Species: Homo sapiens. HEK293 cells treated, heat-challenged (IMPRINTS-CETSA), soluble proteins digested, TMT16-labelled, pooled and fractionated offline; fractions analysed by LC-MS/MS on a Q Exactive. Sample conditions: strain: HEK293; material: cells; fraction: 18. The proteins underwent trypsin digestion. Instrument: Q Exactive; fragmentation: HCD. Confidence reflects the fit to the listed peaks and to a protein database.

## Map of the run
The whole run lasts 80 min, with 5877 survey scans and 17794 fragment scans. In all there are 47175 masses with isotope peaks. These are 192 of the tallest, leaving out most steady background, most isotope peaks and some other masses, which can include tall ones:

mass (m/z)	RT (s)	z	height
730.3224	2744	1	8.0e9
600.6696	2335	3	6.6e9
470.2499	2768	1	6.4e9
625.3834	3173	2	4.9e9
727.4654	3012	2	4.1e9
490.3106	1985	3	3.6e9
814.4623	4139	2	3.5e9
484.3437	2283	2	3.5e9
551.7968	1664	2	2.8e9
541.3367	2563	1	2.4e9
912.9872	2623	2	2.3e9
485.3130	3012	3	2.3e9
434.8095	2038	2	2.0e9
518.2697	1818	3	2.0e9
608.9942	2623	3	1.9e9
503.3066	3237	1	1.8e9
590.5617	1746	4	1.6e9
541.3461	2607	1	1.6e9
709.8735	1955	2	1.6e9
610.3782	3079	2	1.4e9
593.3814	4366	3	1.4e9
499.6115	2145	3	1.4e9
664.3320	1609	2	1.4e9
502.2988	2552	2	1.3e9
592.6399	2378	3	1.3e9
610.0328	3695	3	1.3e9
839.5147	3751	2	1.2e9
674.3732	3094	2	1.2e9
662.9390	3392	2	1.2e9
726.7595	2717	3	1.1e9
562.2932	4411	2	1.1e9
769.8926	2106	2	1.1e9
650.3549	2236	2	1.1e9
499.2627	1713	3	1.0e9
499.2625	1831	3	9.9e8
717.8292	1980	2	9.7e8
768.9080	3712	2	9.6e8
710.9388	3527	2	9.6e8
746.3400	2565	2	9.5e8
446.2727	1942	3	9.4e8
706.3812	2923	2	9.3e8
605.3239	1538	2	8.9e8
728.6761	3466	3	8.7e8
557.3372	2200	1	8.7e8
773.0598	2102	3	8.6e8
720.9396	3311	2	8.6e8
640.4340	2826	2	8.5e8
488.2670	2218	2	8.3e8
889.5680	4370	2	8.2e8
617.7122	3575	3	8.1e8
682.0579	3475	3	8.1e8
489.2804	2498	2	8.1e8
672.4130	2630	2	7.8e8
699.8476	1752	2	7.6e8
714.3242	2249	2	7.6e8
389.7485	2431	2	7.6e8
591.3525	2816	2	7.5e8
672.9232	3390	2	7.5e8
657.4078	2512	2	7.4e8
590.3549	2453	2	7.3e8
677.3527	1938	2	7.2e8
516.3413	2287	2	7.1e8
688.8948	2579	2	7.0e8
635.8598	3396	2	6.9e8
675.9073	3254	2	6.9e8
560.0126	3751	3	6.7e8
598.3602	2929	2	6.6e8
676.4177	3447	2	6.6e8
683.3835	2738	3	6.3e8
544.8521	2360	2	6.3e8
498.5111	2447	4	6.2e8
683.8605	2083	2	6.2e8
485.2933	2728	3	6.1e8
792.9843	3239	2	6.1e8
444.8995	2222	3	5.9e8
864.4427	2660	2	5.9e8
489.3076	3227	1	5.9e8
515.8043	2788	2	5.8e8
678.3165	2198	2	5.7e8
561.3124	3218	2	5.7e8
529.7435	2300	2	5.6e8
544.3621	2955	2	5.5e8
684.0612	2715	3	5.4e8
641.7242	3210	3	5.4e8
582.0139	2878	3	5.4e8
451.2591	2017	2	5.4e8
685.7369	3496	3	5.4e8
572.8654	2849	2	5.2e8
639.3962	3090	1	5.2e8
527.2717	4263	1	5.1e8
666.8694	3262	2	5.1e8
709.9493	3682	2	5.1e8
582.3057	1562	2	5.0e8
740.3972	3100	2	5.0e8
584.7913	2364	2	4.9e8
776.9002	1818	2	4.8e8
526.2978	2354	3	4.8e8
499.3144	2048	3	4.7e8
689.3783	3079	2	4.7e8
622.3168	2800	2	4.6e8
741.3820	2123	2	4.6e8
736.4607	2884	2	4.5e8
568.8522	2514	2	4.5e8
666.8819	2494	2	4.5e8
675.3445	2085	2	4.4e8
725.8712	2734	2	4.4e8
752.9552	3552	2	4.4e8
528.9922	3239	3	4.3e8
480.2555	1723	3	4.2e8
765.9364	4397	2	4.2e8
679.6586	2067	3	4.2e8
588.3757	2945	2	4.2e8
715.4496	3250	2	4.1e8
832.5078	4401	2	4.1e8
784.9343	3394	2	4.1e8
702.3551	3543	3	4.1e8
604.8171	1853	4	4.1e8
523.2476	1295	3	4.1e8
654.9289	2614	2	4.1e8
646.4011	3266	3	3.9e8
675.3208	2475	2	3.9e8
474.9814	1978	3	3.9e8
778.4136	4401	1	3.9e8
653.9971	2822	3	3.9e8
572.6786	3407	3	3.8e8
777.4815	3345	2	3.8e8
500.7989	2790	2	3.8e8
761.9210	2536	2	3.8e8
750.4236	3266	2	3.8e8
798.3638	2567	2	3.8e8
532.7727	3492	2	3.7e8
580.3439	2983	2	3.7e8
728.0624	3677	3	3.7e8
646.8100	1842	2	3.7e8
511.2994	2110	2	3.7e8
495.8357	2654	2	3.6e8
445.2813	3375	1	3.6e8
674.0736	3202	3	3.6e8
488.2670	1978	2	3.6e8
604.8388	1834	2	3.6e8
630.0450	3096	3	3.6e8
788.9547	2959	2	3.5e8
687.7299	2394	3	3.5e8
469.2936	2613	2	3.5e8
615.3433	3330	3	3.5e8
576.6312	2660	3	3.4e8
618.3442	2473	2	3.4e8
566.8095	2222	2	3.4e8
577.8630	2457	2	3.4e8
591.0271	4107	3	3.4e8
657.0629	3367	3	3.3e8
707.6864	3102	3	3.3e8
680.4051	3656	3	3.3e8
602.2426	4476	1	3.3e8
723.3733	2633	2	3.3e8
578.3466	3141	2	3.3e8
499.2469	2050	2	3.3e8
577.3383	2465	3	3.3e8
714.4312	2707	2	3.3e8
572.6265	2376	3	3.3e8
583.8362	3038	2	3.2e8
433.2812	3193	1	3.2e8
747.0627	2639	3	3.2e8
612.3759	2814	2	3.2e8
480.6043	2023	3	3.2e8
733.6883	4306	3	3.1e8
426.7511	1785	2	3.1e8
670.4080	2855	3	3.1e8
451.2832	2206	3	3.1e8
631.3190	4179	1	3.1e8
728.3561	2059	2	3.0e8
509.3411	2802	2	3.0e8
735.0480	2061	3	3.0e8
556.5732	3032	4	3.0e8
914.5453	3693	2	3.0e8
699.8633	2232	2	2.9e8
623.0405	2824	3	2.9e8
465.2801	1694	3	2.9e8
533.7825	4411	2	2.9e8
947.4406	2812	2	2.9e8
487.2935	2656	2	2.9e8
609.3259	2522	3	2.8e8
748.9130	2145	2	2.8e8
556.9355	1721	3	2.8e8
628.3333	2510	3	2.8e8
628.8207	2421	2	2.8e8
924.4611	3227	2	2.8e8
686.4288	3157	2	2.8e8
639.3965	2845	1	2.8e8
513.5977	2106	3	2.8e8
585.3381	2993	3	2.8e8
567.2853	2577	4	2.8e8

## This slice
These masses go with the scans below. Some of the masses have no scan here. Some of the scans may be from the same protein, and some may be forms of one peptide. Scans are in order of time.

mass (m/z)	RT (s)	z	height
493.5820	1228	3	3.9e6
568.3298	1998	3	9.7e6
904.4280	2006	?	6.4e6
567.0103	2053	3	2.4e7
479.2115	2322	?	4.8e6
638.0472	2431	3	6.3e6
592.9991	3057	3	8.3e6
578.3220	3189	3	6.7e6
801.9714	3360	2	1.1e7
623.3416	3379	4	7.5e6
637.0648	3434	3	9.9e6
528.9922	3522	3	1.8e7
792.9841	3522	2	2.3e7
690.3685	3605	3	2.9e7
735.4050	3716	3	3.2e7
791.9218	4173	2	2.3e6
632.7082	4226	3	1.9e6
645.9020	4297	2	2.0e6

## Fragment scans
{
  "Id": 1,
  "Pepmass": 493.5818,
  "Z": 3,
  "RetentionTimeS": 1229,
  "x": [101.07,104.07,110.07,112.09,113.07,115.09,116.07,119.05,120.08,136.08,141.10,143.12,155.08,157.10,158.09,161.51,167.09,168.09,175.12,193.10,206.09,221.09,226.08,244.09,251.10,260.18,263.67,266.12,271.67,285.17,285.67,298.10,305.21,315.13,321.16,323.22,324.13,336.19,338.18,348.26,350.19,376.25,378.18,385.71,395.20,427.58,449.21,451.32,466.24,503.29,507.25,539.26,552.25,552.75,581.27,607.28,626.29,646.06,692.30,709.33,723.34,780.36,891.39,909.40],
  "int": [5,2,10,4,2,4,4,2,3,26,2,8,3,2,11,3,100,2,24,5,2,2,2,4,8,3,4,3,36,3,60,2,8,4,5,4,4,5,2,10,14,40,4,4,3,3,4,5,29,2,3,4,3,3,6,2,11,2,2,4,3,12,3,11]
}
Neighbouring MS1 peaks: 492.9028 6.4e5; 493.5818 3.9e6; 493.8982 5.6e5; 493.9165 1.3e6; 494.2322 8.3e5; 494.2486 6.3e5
Ions assigned: 101.07 [imm(Q)], 110.07 [imm(H)], 112.09 [imm(R-NH3)], 136.08 [imm(Y)], 158.09 [y1-NH3], 175.12 [y1], 193.10 [internal GY-CO], 221.09 [internal GY], 244.09 [internal QD], 285.67 [b2++], 305.21 [intact tag], 315.13 [internal AQD], 321.16 [y2-NH3], 324.13 [internal H(cam)E], 338.18 [y2], 348.26 [a1], 350.19 [b3++], 376.25 [b1], 378.18 [y3-NH3], 385.71 [b4++], 395.20 [y3], 449.21 [y4-NH3], 466.24 [y4], 507.25 [b6++], 552.25 [y9++], 552.75 [y9++ M+1], 581.27 [y5], 692.30 [y6-NH3], 709.33 [y6], 780.36 [y7], 891.39 [y8-H2O], 909.40 [y8]
Top hit: (tmtpro)-AH(cam)EAQDAGYR, 0.90
Source protein: Protein phosphatase 3 catalytic subunit alpha (PPP3CA, Q08209) (or a close relative)

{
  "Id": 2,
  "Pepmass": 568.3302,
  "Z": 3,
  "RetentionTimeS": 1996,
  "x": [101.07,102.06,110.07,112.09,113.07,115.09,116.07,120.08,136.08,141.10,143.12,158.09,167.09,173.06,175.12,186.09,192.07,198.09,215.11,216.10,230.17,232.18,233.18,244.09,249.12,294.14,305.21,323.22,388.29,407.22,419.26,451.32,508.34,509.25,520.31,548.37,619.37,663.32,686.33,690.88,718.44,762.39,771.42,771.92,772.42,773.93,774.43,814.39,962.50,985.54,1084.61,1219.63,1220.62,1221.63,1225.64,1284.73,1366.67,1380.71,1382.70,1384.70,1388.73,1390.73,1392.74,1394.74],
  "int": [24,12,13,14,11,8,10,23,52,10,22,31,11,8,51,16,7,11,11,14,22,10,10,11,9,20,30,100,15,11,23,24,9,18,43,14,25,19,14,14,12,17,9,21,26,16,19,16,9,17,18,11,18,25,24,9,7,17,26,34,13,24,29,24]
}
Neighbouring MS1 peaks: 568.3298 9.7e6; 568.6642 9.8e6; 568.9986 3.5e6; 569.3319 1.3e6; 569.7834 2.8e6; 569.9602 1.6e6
Ions assigned: -
Top hit: not identified

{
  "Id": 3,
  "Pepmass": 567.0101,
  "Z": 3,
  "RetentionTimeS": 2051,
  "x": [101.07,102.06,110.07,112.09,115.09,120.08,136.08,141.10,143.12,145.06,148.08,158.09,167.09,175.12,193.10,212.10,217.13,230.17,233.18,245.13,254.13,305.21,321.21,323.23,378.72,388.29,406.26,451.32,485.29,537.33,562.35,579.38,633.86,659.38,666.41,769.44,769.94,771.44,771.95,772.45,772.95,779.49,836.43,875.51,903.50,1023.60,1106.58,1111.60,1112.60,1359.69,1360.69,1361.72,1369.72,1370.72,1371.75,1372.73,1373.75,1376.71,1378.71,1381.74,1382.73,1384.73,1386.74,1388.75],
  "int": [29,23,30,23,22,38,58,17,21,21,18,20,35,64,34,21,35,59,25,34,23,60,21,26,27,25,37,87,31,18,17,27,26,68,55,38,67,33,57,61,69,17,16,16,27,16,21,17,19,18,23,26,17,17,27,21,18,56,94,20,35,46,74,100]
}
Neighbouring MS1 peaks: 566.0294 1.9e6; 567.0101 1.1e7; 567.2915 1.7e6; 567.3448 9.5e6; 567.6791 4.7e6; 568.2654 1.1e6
Ions assigned: 101.07 [imm(Q)], 112.09 [imm(R-NH3)], 120.08 [imm(F)], 305.21 [intact tag], 378.72 [b4-NH3++], 406.26 [b1], 451.32 [y1], 562.35 [y2-NH3], 579.38 [y2], 659.38 [b3-NH3], 666.41 [y3], 779.49 [y4], 903.50 [b5-NH3]
Top hit: (tmtpro)-TNRPFISQK(tmtpro), 0.99
Source protein: Polycomb protein EED (EED, O75530)

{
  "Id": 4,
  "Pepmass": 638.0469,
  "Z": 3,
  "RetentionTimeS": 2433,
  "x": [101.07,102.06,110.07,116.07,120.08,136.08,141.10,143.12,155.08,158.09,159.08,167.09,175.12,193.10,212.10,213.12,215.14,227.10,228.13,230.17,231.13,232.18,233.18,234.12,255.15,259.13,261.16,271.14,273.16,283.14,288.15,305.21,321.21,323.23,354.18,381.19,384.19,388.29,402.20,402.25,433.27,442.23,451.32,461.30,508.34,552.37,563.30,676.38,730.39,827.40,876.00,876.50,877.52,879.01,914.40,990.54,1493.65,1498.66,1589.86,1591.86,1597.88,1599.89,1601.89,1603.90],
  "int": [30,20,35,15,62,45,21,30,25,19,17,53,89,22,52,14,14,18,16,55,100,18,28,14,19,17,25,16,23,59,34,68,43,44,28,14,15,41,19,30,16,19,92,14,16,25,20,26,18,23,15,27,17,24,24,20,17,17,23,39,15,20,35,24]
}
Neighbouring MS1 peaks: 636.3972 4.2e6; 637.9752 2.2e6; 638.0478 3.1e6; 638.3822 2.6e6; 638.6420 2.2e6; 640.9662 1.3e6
Ions assigned: 101.07 [imm(Q)], 102.06 [imm(E)], 120.08 [imm(F)], 158.09 [y1-NH3], 175.12 [y1], 305.21 [intact tag], 402.25 [y3], 433.27 [b1], 730.39 [y7], 990.54 [y9]
Top hit: (tmtpro)-QGK(tmtpro)LFGAAEVQR, 0.90
Source protein: Spectrin alpha chain, non-erythrocytic 1 (SPTAN1, Q13813)

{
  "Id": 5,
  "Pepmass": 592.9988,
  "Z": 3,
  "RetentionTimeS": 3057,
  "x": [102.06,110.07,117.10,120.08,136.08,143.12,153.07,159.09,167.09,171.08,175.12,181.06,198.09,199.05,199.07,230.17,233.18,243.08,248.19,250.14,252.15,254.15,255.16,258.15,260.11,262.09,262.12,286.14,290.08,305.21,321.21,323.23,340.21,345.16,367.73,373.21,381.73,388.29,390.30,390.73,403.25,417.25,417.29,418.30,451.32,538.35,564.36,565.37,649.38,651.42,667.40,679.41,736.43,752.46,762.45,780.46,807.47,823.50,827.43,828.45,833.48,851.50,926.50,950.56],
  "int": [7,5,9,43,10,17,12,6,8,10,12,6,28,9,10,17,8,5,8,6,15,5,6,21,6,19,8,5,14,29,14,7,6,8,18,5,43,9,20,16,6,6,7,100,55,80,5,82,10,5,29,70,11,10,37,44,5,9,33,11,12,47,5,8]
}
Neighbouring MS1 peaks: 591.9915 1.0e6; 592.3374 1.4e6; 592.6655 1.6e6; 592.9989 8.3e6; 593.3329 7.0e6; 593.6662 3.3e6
Ions assigned: 102.06 [imm(E)], 120.08 [imm(F)], 260.11 [internal VC(cam)], 262.09 [internal C(cam)E-CO], 262.12 [internal FN], 290.08 [internal C(cam)E], 305.21 [intact tag], 390.30 [a1], 418.30 [b1], 451.32 [y1], 538.35 [y2], 565.37 [b2], 649.38 [y3-H2O], 651.42 [a3], 667.40 [y3], 679.41 [b3], 752.46 [a4], 762.45 [b4-H2O], 780.46 [b4], 823.50 [a5], 827.43 [y4], 833.48 [b5-H2O], 851.50 [b5], 926.50 [y5], 950.56 [b6]
Top hit: (tmtpro)-LFNTAVC(cam)ESK(tmtpro), 0.99
Source protein: N-alpha-acetyltransferase 15, NatA auxiliary subunit (NAA15, Q9BXJ9)

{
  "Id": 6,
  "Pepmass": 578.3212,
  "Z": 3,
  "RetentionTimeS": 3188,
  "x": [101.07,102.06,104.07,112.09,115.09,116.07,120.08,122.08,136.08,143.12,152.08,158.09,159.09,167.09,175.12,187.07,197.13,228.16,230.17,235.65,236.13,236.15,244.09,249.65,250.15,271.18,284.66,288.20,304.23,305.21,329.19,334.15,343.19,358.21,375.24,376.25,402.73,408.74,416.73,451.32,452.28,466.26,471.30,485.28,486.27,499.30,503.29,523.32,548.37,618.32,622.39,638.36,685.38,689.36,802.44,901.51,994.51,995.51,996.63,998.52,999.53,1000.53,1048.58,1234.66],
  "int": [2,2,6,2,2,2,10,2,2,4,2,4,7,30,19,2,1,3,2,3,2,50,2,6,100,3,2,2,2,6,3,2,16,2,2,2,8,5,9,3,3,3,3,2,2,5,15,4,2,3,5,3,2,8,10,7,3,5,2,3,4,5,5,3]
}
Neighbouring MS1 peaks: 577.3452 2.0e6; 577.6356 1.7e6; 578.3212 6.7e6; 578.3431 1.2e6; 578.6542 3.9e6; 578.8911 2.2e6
Ions assigned: 101.07 [imm(Q)], 112.09 [imm(R-NH3)], 120.08 [imm(F)], 158.09 [y1-NH3], 159.09 [imm(W)], 175.12 [y1], 187.07 [internal AD], 244.09 [internal DQ], 250.15 [b1++], 271.18 [y2-NH3], 288.20 [y2], 305.21 [intact tag], 334.15 [internal WF], 343.19 [b2++], 358.21 [y3-NH3], 375.24 [y3], 416.73 [b3++], 466.26 [b4++], 471.30 [a1], 485.28 [y4-H2O], 486.27 [y4-NH3], 499.30 [b1], 503.29 [y4], 618.32 [y5], 685.38 [b2], 689.36 [y6], 802.44 [y7], 901.51 [y8], 1048.58 [y9], 1234.66 [y10]
Top hit: (tmtpro)-H(cam)WFVLADQSLR, 0.90
Source protein: Myosin phosphatase Rho-interacting protein (MPRIP, Q6WCQ1)

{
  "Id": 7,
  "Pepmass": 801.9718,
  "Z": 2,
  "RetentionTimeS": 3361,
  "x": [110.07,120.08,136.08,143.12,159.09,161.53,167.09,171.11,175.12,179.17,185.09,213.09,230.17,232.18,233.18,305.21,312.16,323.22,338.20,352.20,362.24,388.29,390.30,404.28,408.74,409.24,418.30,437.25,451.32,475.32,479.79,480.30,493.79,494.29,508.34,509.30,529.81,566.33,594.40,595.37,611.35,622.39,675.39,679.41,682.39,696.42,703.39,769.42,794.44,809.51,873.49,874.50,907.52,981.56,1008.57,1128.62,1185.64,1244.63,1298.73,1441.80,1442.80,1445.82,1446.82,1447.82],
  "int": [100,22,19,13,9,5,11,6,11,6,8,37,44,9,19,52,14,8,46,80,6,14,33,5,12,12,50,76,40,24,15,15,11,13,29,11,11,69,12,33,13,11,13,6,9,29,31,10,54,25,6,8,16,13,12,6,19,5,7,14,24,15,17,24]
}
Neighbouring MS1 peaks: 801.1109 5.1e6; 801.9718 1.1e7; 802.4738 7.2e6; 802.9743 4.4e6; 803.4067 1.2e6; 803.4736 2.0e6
Ions assigned: 120.08 [imm(F)], 305.21 [intact tag], 390.30 [a1], 418.30 [b1], 451.32 [y1], 475.32 [b2], 508.34 [y2], 594.40 [a3], 595.37 [y3], 622.39 [b3], 679.41 [b4], 696.42 [y4], 794.44 [b5], 809.51 [y5], 907.52 [b6], 981.56 [y7], 1008.57 [b7], 1128.62 [y8], 1185.64 [y9]
Top hit: (tmtpro)-LGFGDLTSGK(tmtpro), 0.99
Source protein: Cytochrome c oxidase assembly protein COX19 (COX19, Q49B96)
Likely co-fragmented peptide: (tmtpro)-GFGHIGIAVPDVYSAC(cam)K(tmtpro), 3+, precursor 800.44. Ions: 509.30 [b2], 566.33 [b3], 611.35 [y2], 682.39 [y3], 703.39 [b4], 769.42 [y4], 873.49 [b6]

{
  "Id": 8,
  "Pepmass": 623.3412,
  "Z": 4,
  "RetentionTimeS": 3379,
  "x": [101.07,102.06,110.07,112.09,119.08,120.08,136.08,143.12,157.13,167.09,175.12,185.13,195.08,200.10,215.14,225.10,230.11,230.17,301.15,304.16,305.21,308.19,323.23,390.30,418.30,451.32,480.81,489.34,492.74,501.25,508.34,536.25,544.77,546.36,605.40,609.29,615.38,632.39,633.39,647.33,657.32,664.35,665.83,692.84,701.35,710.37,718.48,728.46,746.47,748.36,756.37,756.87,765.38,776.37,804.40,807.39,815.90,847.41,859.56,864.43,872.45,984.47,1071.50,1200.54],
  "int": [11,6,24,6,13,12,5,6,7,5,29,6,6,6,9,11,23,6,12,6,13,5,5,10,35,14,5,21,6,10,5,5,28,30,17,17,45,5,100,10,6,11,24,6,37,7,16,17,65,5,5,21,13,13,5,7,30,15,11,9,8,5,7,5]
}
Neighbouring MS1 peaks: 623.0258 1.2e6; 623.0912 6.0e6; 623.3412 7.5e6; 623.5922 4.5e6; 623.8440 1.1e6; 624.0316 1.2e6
Ions assigned: 101.07 [imm(Q)], 102.06 [imm(E)], 110.07 [imm(H)], 112.09 [imm(R-NH3)], 120.08 [imm(F)], 157.13 [internal AL-CO], 175.12 [y1], 185.13 [internal AL], 200.10 [internal QA], 215.14 [internal LT], 225.10 [internal SH], 230.11 [internal TQ], 301.15 [internal TQA], 304.16 [y2], 305.21 [intact tag], 390.30 [a1], 418.30 [b1], 489.34 [b2], 492.74 [y8-NH3++], 501.25 [y8++], 536.25 [y9-NH3++], 544.77 [y9++], 546.36 [b3], 605.40 [a4], 609.29 [y10++], 615.38 [b4-H2O], 633.39 [b4], 647.33 [y5-NH3], 657.32 [y11-NH3++], 664.35 [y5], 665.83 [y11++], 692.84 [y12-NH3++], 701.35 [y12++], 718.48 [a5], 728.46 [b5-H2O], 746.47 [b5], 756.37 [y13-H2O++], 756.87 [y13-NH3++], 765.38 [y13++], 776.37 [y6-NH3], 807.39 [y14-NH3++], 815.90 [y14++], 847.41 [y7-NH3], 859.56 [b6], 864.43 [y7], 872.45 [y15++], 984.47 [y8-NH3], 1071.50 [y9-NH3], 1200.54 [y10-NH3]
Top hit: (tmtpro)-LAGSLLTQALESHAEGFRER as its M+1 isotope, 0.99
Source protein: Mannosyl-oligosaccharide glucosidase (MOGS, Q13724)

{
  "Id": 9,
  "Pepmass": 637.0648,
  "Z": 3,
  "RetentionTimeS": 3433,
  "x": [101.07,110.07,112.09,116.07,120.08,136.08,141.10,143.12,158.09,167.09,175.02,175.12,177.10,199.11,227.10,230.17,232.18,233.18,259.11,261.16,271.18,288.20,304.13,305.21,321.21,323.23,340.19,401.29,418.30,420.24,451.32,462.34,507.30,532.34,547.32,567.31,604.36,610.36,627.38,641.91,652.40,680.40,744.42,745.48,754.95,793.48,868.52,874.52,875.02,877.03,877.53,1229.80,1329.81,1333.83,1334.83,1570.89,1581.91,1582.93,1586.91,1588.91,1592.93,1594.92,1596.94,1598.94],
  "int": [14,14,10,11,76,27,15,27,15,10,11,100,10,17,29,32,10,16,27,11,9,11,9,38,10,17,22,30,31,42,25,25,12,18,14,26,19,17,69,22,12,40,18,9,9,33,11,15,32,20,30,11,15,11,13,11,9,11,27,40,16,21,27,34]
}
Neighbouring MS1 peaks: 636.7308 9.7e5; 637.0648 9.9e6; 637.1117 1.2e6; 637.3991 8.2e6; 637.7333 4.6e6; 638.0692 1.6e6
Ions assigned: -
Top hit: no confident match

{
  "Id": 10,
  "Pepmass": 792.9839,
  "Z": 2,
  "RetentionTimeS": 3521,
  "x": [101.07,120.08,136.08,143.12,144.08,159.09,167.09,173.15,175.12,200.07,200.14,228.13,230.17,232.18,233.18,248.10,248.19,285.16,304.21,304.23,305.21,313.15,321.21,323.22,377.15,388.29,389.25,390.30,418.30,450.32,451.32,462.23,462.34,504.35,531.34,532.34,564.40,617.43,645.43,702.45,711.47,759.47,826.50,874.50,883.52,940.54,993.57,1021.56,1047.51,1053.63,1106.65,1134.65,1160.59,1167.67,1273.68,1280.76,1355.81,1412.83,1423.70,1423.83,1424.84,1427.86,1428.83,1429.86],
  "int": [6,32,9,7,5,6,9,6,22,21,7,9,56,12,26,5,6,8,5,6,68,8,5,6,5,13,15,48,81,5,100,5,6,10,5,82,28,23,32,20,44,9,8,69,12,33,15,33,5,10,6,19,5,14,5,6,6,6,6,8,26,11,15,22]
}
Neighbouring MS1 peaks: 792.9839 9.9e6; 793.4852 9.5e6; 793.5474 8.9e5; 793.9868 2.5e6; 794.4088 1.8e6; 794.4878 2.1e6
Ions assigned: 120.08 [imm(F)], 200.14 [internal NL-CO], 228.13 [internal NL], 285.16 [internal NLG], 305.21 [intact tag], 377.15 [internal GGDF], 390.30 [a1], 418.30 [b1], 451.32 [y1], 504.35 [a2], 532.34 [b2], 564.40 [y2], 617.43 [a3], 645.43 [b3], 702.45 [b4], 711.47 [y3], 759.47 [b5], 826.50 [y4], 874.50 [b6], 883.52 [y5], 940.54 [y6], 993.57 [a7], 1021.56 [b7], 1053.63 [y7], 1134.65 [b8], 1167.67 [y8]
Top hit: (tmtpro)-LNLGGDFIK(tmtpro), 0.99
Source protein: Protein YIPF4 (YIPF4, Q9BSR8)

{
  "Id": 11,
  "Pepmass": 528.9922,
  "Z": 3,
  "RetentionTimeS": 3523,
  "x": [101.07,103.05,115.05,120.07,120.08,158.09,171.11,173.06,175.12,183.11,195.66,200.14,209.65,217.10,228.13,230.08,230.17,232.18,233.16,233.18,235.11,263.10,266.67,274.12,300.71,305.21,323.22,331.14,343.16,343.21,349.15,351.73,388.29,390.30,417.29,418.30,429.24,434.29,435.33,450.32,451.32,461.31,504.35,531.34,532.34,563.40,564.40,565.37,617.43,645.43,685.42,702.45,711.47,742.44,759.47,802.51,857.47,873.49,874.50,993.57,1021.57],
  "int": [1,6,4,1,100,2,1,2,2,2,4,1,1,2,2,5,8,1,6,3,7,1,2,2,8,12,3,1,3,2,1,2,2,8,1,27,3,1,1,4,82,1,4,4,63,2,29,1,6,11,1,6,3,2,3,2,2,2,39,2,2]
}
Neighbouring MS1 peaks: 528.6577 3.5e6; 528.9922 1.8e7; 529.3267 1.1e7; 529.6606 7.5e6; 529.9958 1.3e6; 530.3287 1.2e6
The same neutral mass as scan 10, in a different charge state and at about the same time. Shared peaks include that scan's b3, b4, b5, b6, b7, y1, y2 and y3.
Ions assigned: 115.05 [internal GG], 120.08 [imm(F)], 171.11 [internal LG], 173.06 [internal GD], 200.14 [internal NL-CO], 228.13 [internal NL], 230.08 [internal GGD], 235.11 [internal DF-CO], 263.10 [internal DF], 305.21 [intact tag], 343.16 [internal LGGD], 390.30 [a1], 418.30 [b1], 434.29 [y1-NH3], 451.32 [y1], 504.35 [a2], 532.34 [b2], 564.40 [y2], 617.43 [a3], 645.43 [b3], 685.42 [b4-NH3], 702.45 [b4], 711.47 [y3], 742.44 [b5-NH3], 759.47 [b5], 857.47 [b6-NH3], 874.50 [b6], 993.57 [a7], 1021.57 [b7]
Top hit: (tmtpro)-LNLGGDFIK(tmtpro), 0.99
Source protein: Protein YIPF4 (YIPF4, Q9BSR8)

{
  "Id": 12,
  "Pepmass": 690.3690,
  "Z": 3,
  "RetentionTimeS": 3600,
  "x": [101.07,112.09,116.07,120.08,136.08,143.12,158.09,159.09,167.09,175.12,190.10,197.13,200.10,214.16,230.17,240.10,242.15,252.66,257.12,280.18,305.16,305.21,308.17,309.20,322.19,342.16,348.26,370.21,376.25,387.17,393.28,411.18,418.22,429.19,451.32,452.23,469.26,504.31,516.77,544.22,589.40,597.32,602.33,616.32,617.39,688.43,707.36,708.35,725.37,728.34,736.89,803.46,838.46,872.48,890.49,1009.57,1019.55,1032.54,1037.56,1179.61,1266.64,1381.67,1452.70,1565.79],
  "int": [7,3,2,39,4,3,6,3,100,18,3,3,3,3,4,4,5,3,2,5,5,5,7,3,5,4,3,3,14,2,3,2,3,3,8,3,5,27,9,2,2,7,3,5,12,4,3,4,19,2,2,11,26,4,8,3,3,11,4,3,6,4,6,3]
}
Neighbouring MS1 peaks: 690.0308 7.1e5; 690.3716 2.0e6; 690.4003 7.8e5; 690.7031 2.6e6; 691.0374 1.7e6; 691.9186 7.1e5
Ions assigned: 101.07 [imm(Q)], 112.09 [imm(R-NH3)], 120.08 [imm(F)], 158.09 [y1-NH3], 175.12 [y1], 214.16 [internal QL-CO], 242.15 [internal QL], 257.12 [internal QQ], 280.18 [internal H(cam)L-CO], 305.16 [y2-NH3], 305.21 [intact tag], 308.17 [internal H(cam)L], 322.19 [y2], 342.16 [internal FH(cam)], 348.26 [a1], 370.21 [internal LQQ], 376.25 [b1], 411.18 [internal SFH(cam)-H2O], 429.19 [internal SFH(cam)], 452.23 [y3-NH3], 469.26 [y3], 504.31 [b2], 516.77 [y7++], 544.22 [internal DSFH(cam)], 589.40 [a3], 597.32 [y4], 616.32 [b8++], 617.39 [b3], 688.43 [b4], 708.35 [y5-NH3], 725.37 [y5], 736.89 [b10++], 803.46 [b5], 838.46 [y6], 872.48 [b6-H2O], 890.49 [b6], 1009.57 [a7], 1019.55 [b7-H2O], 1032.54 [y7], 1037.56 [b7], 1179.61 [y8], 1266.64 [y9], 1381.67 [y10], 1452.70 [y11], 1565.79 [y12]
Top hit: (tmtpro)-AQLADSFH(cam)LQQFFR, 0.90
Source protein: Spectrin alpha chain, non-erythrocytic 1 (SPTAN1, Q13813)

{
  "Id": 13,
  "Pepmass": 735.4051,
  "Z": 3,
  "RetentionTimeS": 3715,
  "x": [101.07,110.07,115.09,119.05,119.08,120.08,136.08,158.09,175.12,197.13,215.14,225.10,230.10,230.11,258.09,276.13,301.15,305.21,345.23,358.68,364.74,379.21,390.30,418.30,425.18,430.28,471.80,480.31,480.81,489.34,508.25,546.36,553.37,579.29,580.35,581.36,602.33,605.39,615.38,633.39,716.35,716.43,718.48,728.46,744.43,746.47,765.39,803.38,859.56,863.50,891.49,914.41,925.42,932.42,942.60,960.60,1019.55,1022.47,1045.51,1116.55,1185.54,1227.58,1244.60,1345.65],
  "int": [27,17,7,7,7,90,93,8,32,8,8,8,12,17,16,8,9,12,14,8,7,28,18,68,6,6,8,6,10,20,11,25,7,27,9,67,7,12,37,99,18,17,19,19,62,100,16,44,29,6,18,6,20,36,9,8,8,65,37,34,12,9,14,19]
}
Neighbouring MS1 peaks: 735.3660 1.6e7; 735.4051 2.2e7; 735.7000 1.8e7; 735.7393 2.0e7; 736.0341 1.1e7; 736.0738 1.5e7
Ions assigned: 101.07 [imm(Q)], 110.07 [imm(H)], 120.08 [imm(F)], 158.09 [y1-NH3], 175.12 [y1], 197.13 [internal LT-H2O], 215.14 [internal LT], 225.10 [internal SH], 230.11 [internal TQ], 301.15 [internal TQA], 305.21 [intact tag], 358.68 [y6++], 379.21 [y3], 390.30 [a1], 418.30 [b1], 425.18 [internal ESHA], 489.34 [b2], 508.25 [y4], 546.36 [b3], 579.29 [y5], 605.39 [a4], 615.38 [b4-H2O], 633.39 [b4], 716.35 [y6], 718.48 [a5], 728.46 [b5-H2O], 746.47 [b5], 803.38 [y7], 859.56 [b6], 914.41 [y8-H2O], 932.42 [y8], 942.60 [b7-H2O], 960.60 [b7], 1045.51 [y9], 1116.55 [y10], 1227.58 [y11-NH3], 1244.60 [y11], 1345.65 [y12]
Top hit: (tmtpro)-LAGSLLTQALESHAEGFR, 0.99
Source protein: Mannosyl-oligosaccharide glucosidase (MOGS, Q13724)
Likely co-fragmented peptide: (tmtpro)-LYYFQYPC(cam)YQEGLR, 3+, precursor 735.37. Ions: 345.23 [y3], 581.36 [b2], 602.33 [y5], 744.43 [b3], 765.39 [y6], 891.49 [b4], 925.42 [y7], 1019.55 [b5], 1022.47 [y8], 1185.54 [y9]

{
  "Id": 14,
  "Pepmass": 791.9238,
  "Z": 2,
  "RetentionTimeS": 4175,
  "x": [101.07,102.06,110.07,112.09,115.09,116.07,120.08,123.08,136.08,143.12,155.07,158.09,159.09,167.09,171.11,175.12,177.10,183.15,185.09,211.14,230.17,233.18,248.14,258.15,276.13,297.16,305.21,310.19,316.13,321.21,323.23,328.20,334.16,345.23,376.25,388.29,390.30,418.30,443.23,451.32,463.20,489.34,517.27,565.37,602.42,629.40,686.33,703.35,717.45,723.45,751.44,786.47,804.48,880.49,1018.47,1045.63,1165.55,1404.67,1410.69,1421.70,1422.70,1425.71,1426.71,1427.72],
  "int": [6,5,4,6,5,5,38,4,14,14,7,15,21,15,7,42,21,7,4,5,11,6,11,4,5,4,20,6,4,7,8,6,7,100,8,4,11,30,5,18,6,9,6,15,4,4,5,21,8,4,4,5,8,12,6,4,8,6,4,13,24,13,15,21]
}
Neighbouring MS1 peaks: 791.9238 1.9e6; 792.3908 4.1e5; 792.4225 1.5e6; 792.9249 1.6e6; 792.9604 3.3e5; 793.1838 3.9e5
Ions assigned: 102.06 [imm(E)], 112.09 [imm(R-NH3)], 120.08 [imm(F)], 143.12 [internal GI-CO], 158.09 [y1-NH3], 159.09 [imm(W)], 171.11 [internal GI], 175.12 [y1], 305.21 [intact tag], 316.13 [internal WE], 328.20 [y3-NH3], 334.16 [internal FW], 345.23 [y3], 390.30 [a1], 418.30 [b1], 443.23 [y4-NH3], 463.20 [internal FWE], 517.27 [y5], 565.37 [b2], 686.33 [y6-NH3], 703.35 [y6], 723.45 [a3], 751.44 [b3], 880.49 [b4], 1018.47 [y8], 1165.55 [y9]
Top hit: (tmtpro)-LFWEWGDGIR, 0.99
Source protein: Cap-specific mRNA (nucleoside-2'-O-)-methyltransferase 1 (CMTR1, Q8N1G2)

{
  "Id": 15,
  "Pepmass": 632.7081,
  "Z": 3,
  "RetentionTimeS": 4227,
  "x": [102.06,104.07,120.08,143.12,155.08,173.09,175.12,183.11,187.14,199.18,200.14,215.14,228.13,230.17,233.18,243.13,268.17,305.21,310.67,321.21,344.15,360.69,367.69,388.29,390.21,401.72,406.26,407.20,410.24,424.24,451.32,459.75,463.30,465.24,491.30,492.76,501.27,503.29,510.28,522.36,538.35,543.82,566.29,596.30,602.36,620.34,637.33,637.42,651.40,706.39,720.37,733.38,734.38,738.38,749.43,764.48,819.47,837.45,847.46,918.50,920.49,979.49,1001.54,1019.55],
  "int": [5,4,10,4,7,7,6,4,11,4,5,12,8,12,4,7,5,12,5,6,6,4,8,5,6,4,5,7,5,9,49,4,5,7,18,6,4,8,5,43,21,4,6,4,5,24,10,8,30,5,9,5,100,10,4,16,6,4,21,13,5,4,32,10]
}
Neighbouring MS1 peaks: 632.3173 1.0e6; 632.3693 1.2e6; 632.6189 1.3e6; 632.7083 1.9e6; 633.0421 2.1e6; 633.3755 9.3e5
Ions assigned: 102.06 [imm(E)], 155.08 [internal AT-H2O], 173.09 [internal AT], 187.14 [internal TI-CO], 200.14 [internal NI-CO], 215.14 [internal TI], 228.13 [internal NI], 243.13 [internal LE], 305.21 [intact tag], 451.32 [y1], 463.30 [a1], 491.30 [b1], 522.36 [y2], 620.34 [b2], 651.40 [y3], 706.39 [a3], 734.38 [b3], 764.48 [y4], 819.47 [a4], 847.46 [b4], 918.50 [b5], 1001.54 [b6-H2O], 1019.55 [b6]
Top hit: (tmtpro)-WENIATILEAK(tmtpro), 0.99
Source protein: Chromosome-associated kinesin KIF4A (KIF4A, O95239) (or a close relative)

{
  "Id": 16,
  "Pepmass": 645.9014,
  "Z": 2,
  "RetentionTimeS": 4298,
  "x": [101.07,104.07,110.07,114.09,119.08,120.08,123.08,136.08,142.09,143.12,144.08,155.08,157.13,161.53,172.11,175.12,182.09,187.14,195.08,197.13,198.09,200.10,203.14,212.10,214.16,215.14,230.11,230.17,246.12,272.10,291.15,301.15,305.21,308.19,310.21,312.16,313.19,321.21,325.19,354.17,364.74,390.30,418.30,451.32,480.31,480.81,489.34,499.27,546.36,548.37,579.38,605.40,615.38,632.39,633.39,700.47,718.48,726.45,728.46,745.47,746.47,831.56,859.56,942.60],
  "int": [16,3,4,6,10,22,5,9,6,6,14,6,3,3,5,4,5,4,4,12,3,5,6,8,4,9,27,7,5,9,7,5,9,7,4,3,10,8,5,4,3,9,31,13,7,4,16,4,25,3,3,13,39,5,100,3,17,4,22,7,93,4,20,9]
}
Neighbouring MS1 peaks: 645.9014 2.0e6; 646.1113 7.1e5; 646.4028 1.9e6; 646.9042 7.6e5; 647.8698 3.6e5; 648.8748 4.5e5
Compared with scan 13, this peptide measures about 913.41 Da lighter. Recurring here: scan 13's b1, b2, b3, b4, b5 and b6. Moved by the same mass: scan 13's y10 to 203.14 (y2 here).
Ions assigned: 101.07 [imm(Q)], 114.09 [y1-H2O], 172.11 [internal QA-CO], 187.14 [internal LT-CO], 197.13 [internal LT-H2O], 200.10 [internal QA], 203.14 [y2], 212.10 [internal TQ-H2O], 215.14 [internal LT], 230.11 [internal TQ], 301.15 [internal TQA], 305.21 [intact tag], 313.19 [y3-H2O], 390.30 [a1], 418.30 [b1], 489.34 [b2], 546.36 [b3], 605.40 [a4], 615.38 [b4-H2O], 633.39 [b4], 718.48 [a5], 728.46 [b5-H2O], 746.47 [b5], 831.56 [a6], 859.56 [b6], 942.60 [b7-H2O]
Top hit: (tmtpro)-LAGSLLTQAL, 0.99
Source protein: Mannosyl-oligosaccharide glucosidase (MOGS, Q13724)

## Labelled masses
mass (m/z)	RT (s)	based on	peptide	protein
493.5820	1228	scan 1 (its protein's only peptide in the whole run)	(tmtpro)-AH(cam)EAQDAGYR	PPP3CA (or a close relative) (rests on one peptide)
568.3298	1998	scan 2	unlabelled	-
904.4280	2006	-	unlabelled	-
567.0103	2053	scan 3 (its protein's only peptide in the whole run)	(tmtpro)-TNRPFISQK(tmtpro)	EED (rests on one peptide)
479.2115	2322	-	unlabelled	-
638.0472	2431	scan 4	(tmtpro)-QGK(tmtpro)LFGAAEVQR	SPTAN1
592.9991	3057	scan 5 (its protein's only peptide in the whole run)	(tmtpro)-LFNTAVC(cam)ESK(tmtpro)	NAA15 (rests on one peptide)
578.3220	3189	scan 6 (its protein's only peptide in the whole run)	(tmtpro)-H(cam)WFVLADQSLR	MPRIP (rests on one peptide)
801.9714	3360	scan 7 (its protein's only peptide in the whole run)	(tmtpro)-LGFGDLTSGK(tmtpro)	COX19 (rests on one peptide)
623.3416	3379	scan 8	(tmtpro)-LAGSLLTQALESHAEGFRER as its M+1 isotope	MOGS
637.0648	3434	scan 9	unlabelled	-
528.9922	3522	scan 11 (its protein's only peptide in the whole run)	(tmtpro)-LNLGGDFIK(tmtpro)	YIPF4 (rests on one peptide)
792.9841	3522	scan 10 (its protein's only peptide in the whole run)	(tmtpro)-LNLGGDFIK(tmtpro)	YIPF4 (rests on one peptide)
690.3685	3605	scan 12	(tmtpro)-AQLADSFH(cam)LQQFFR	SPTAN1
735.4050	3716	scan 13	(tmtpro)-LAGSLLTQALESHAEGFR	MOGS
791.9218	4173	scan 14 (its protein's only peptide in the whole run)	(tmtpro)-LFWEWGDGIR	CMTR1 (rests on one peptide)
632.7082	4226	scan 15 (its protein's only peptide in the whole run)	(tmtpro)-WENIATILEAK(tmtpro)	KIF4A (or a close relative) (rests on one peptide)
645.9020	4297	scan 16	(tmtpro)-LAGSLLTQAL	MOGS

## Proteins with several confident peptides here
- Scans 4 and 12: 2 peptides of Spectrin alpha chain, non-erythrocytic 1 (SPTAN1, Q13813). These scans cover residues 248-259 and 567-580 of its 2472 residues.
- Scans 8, 13 and 16: 3 peptides of Mannosyl-oligosaccharide glucosidase (MOGS, Q13724). These scans cover residues 352-371 of its 837 residues.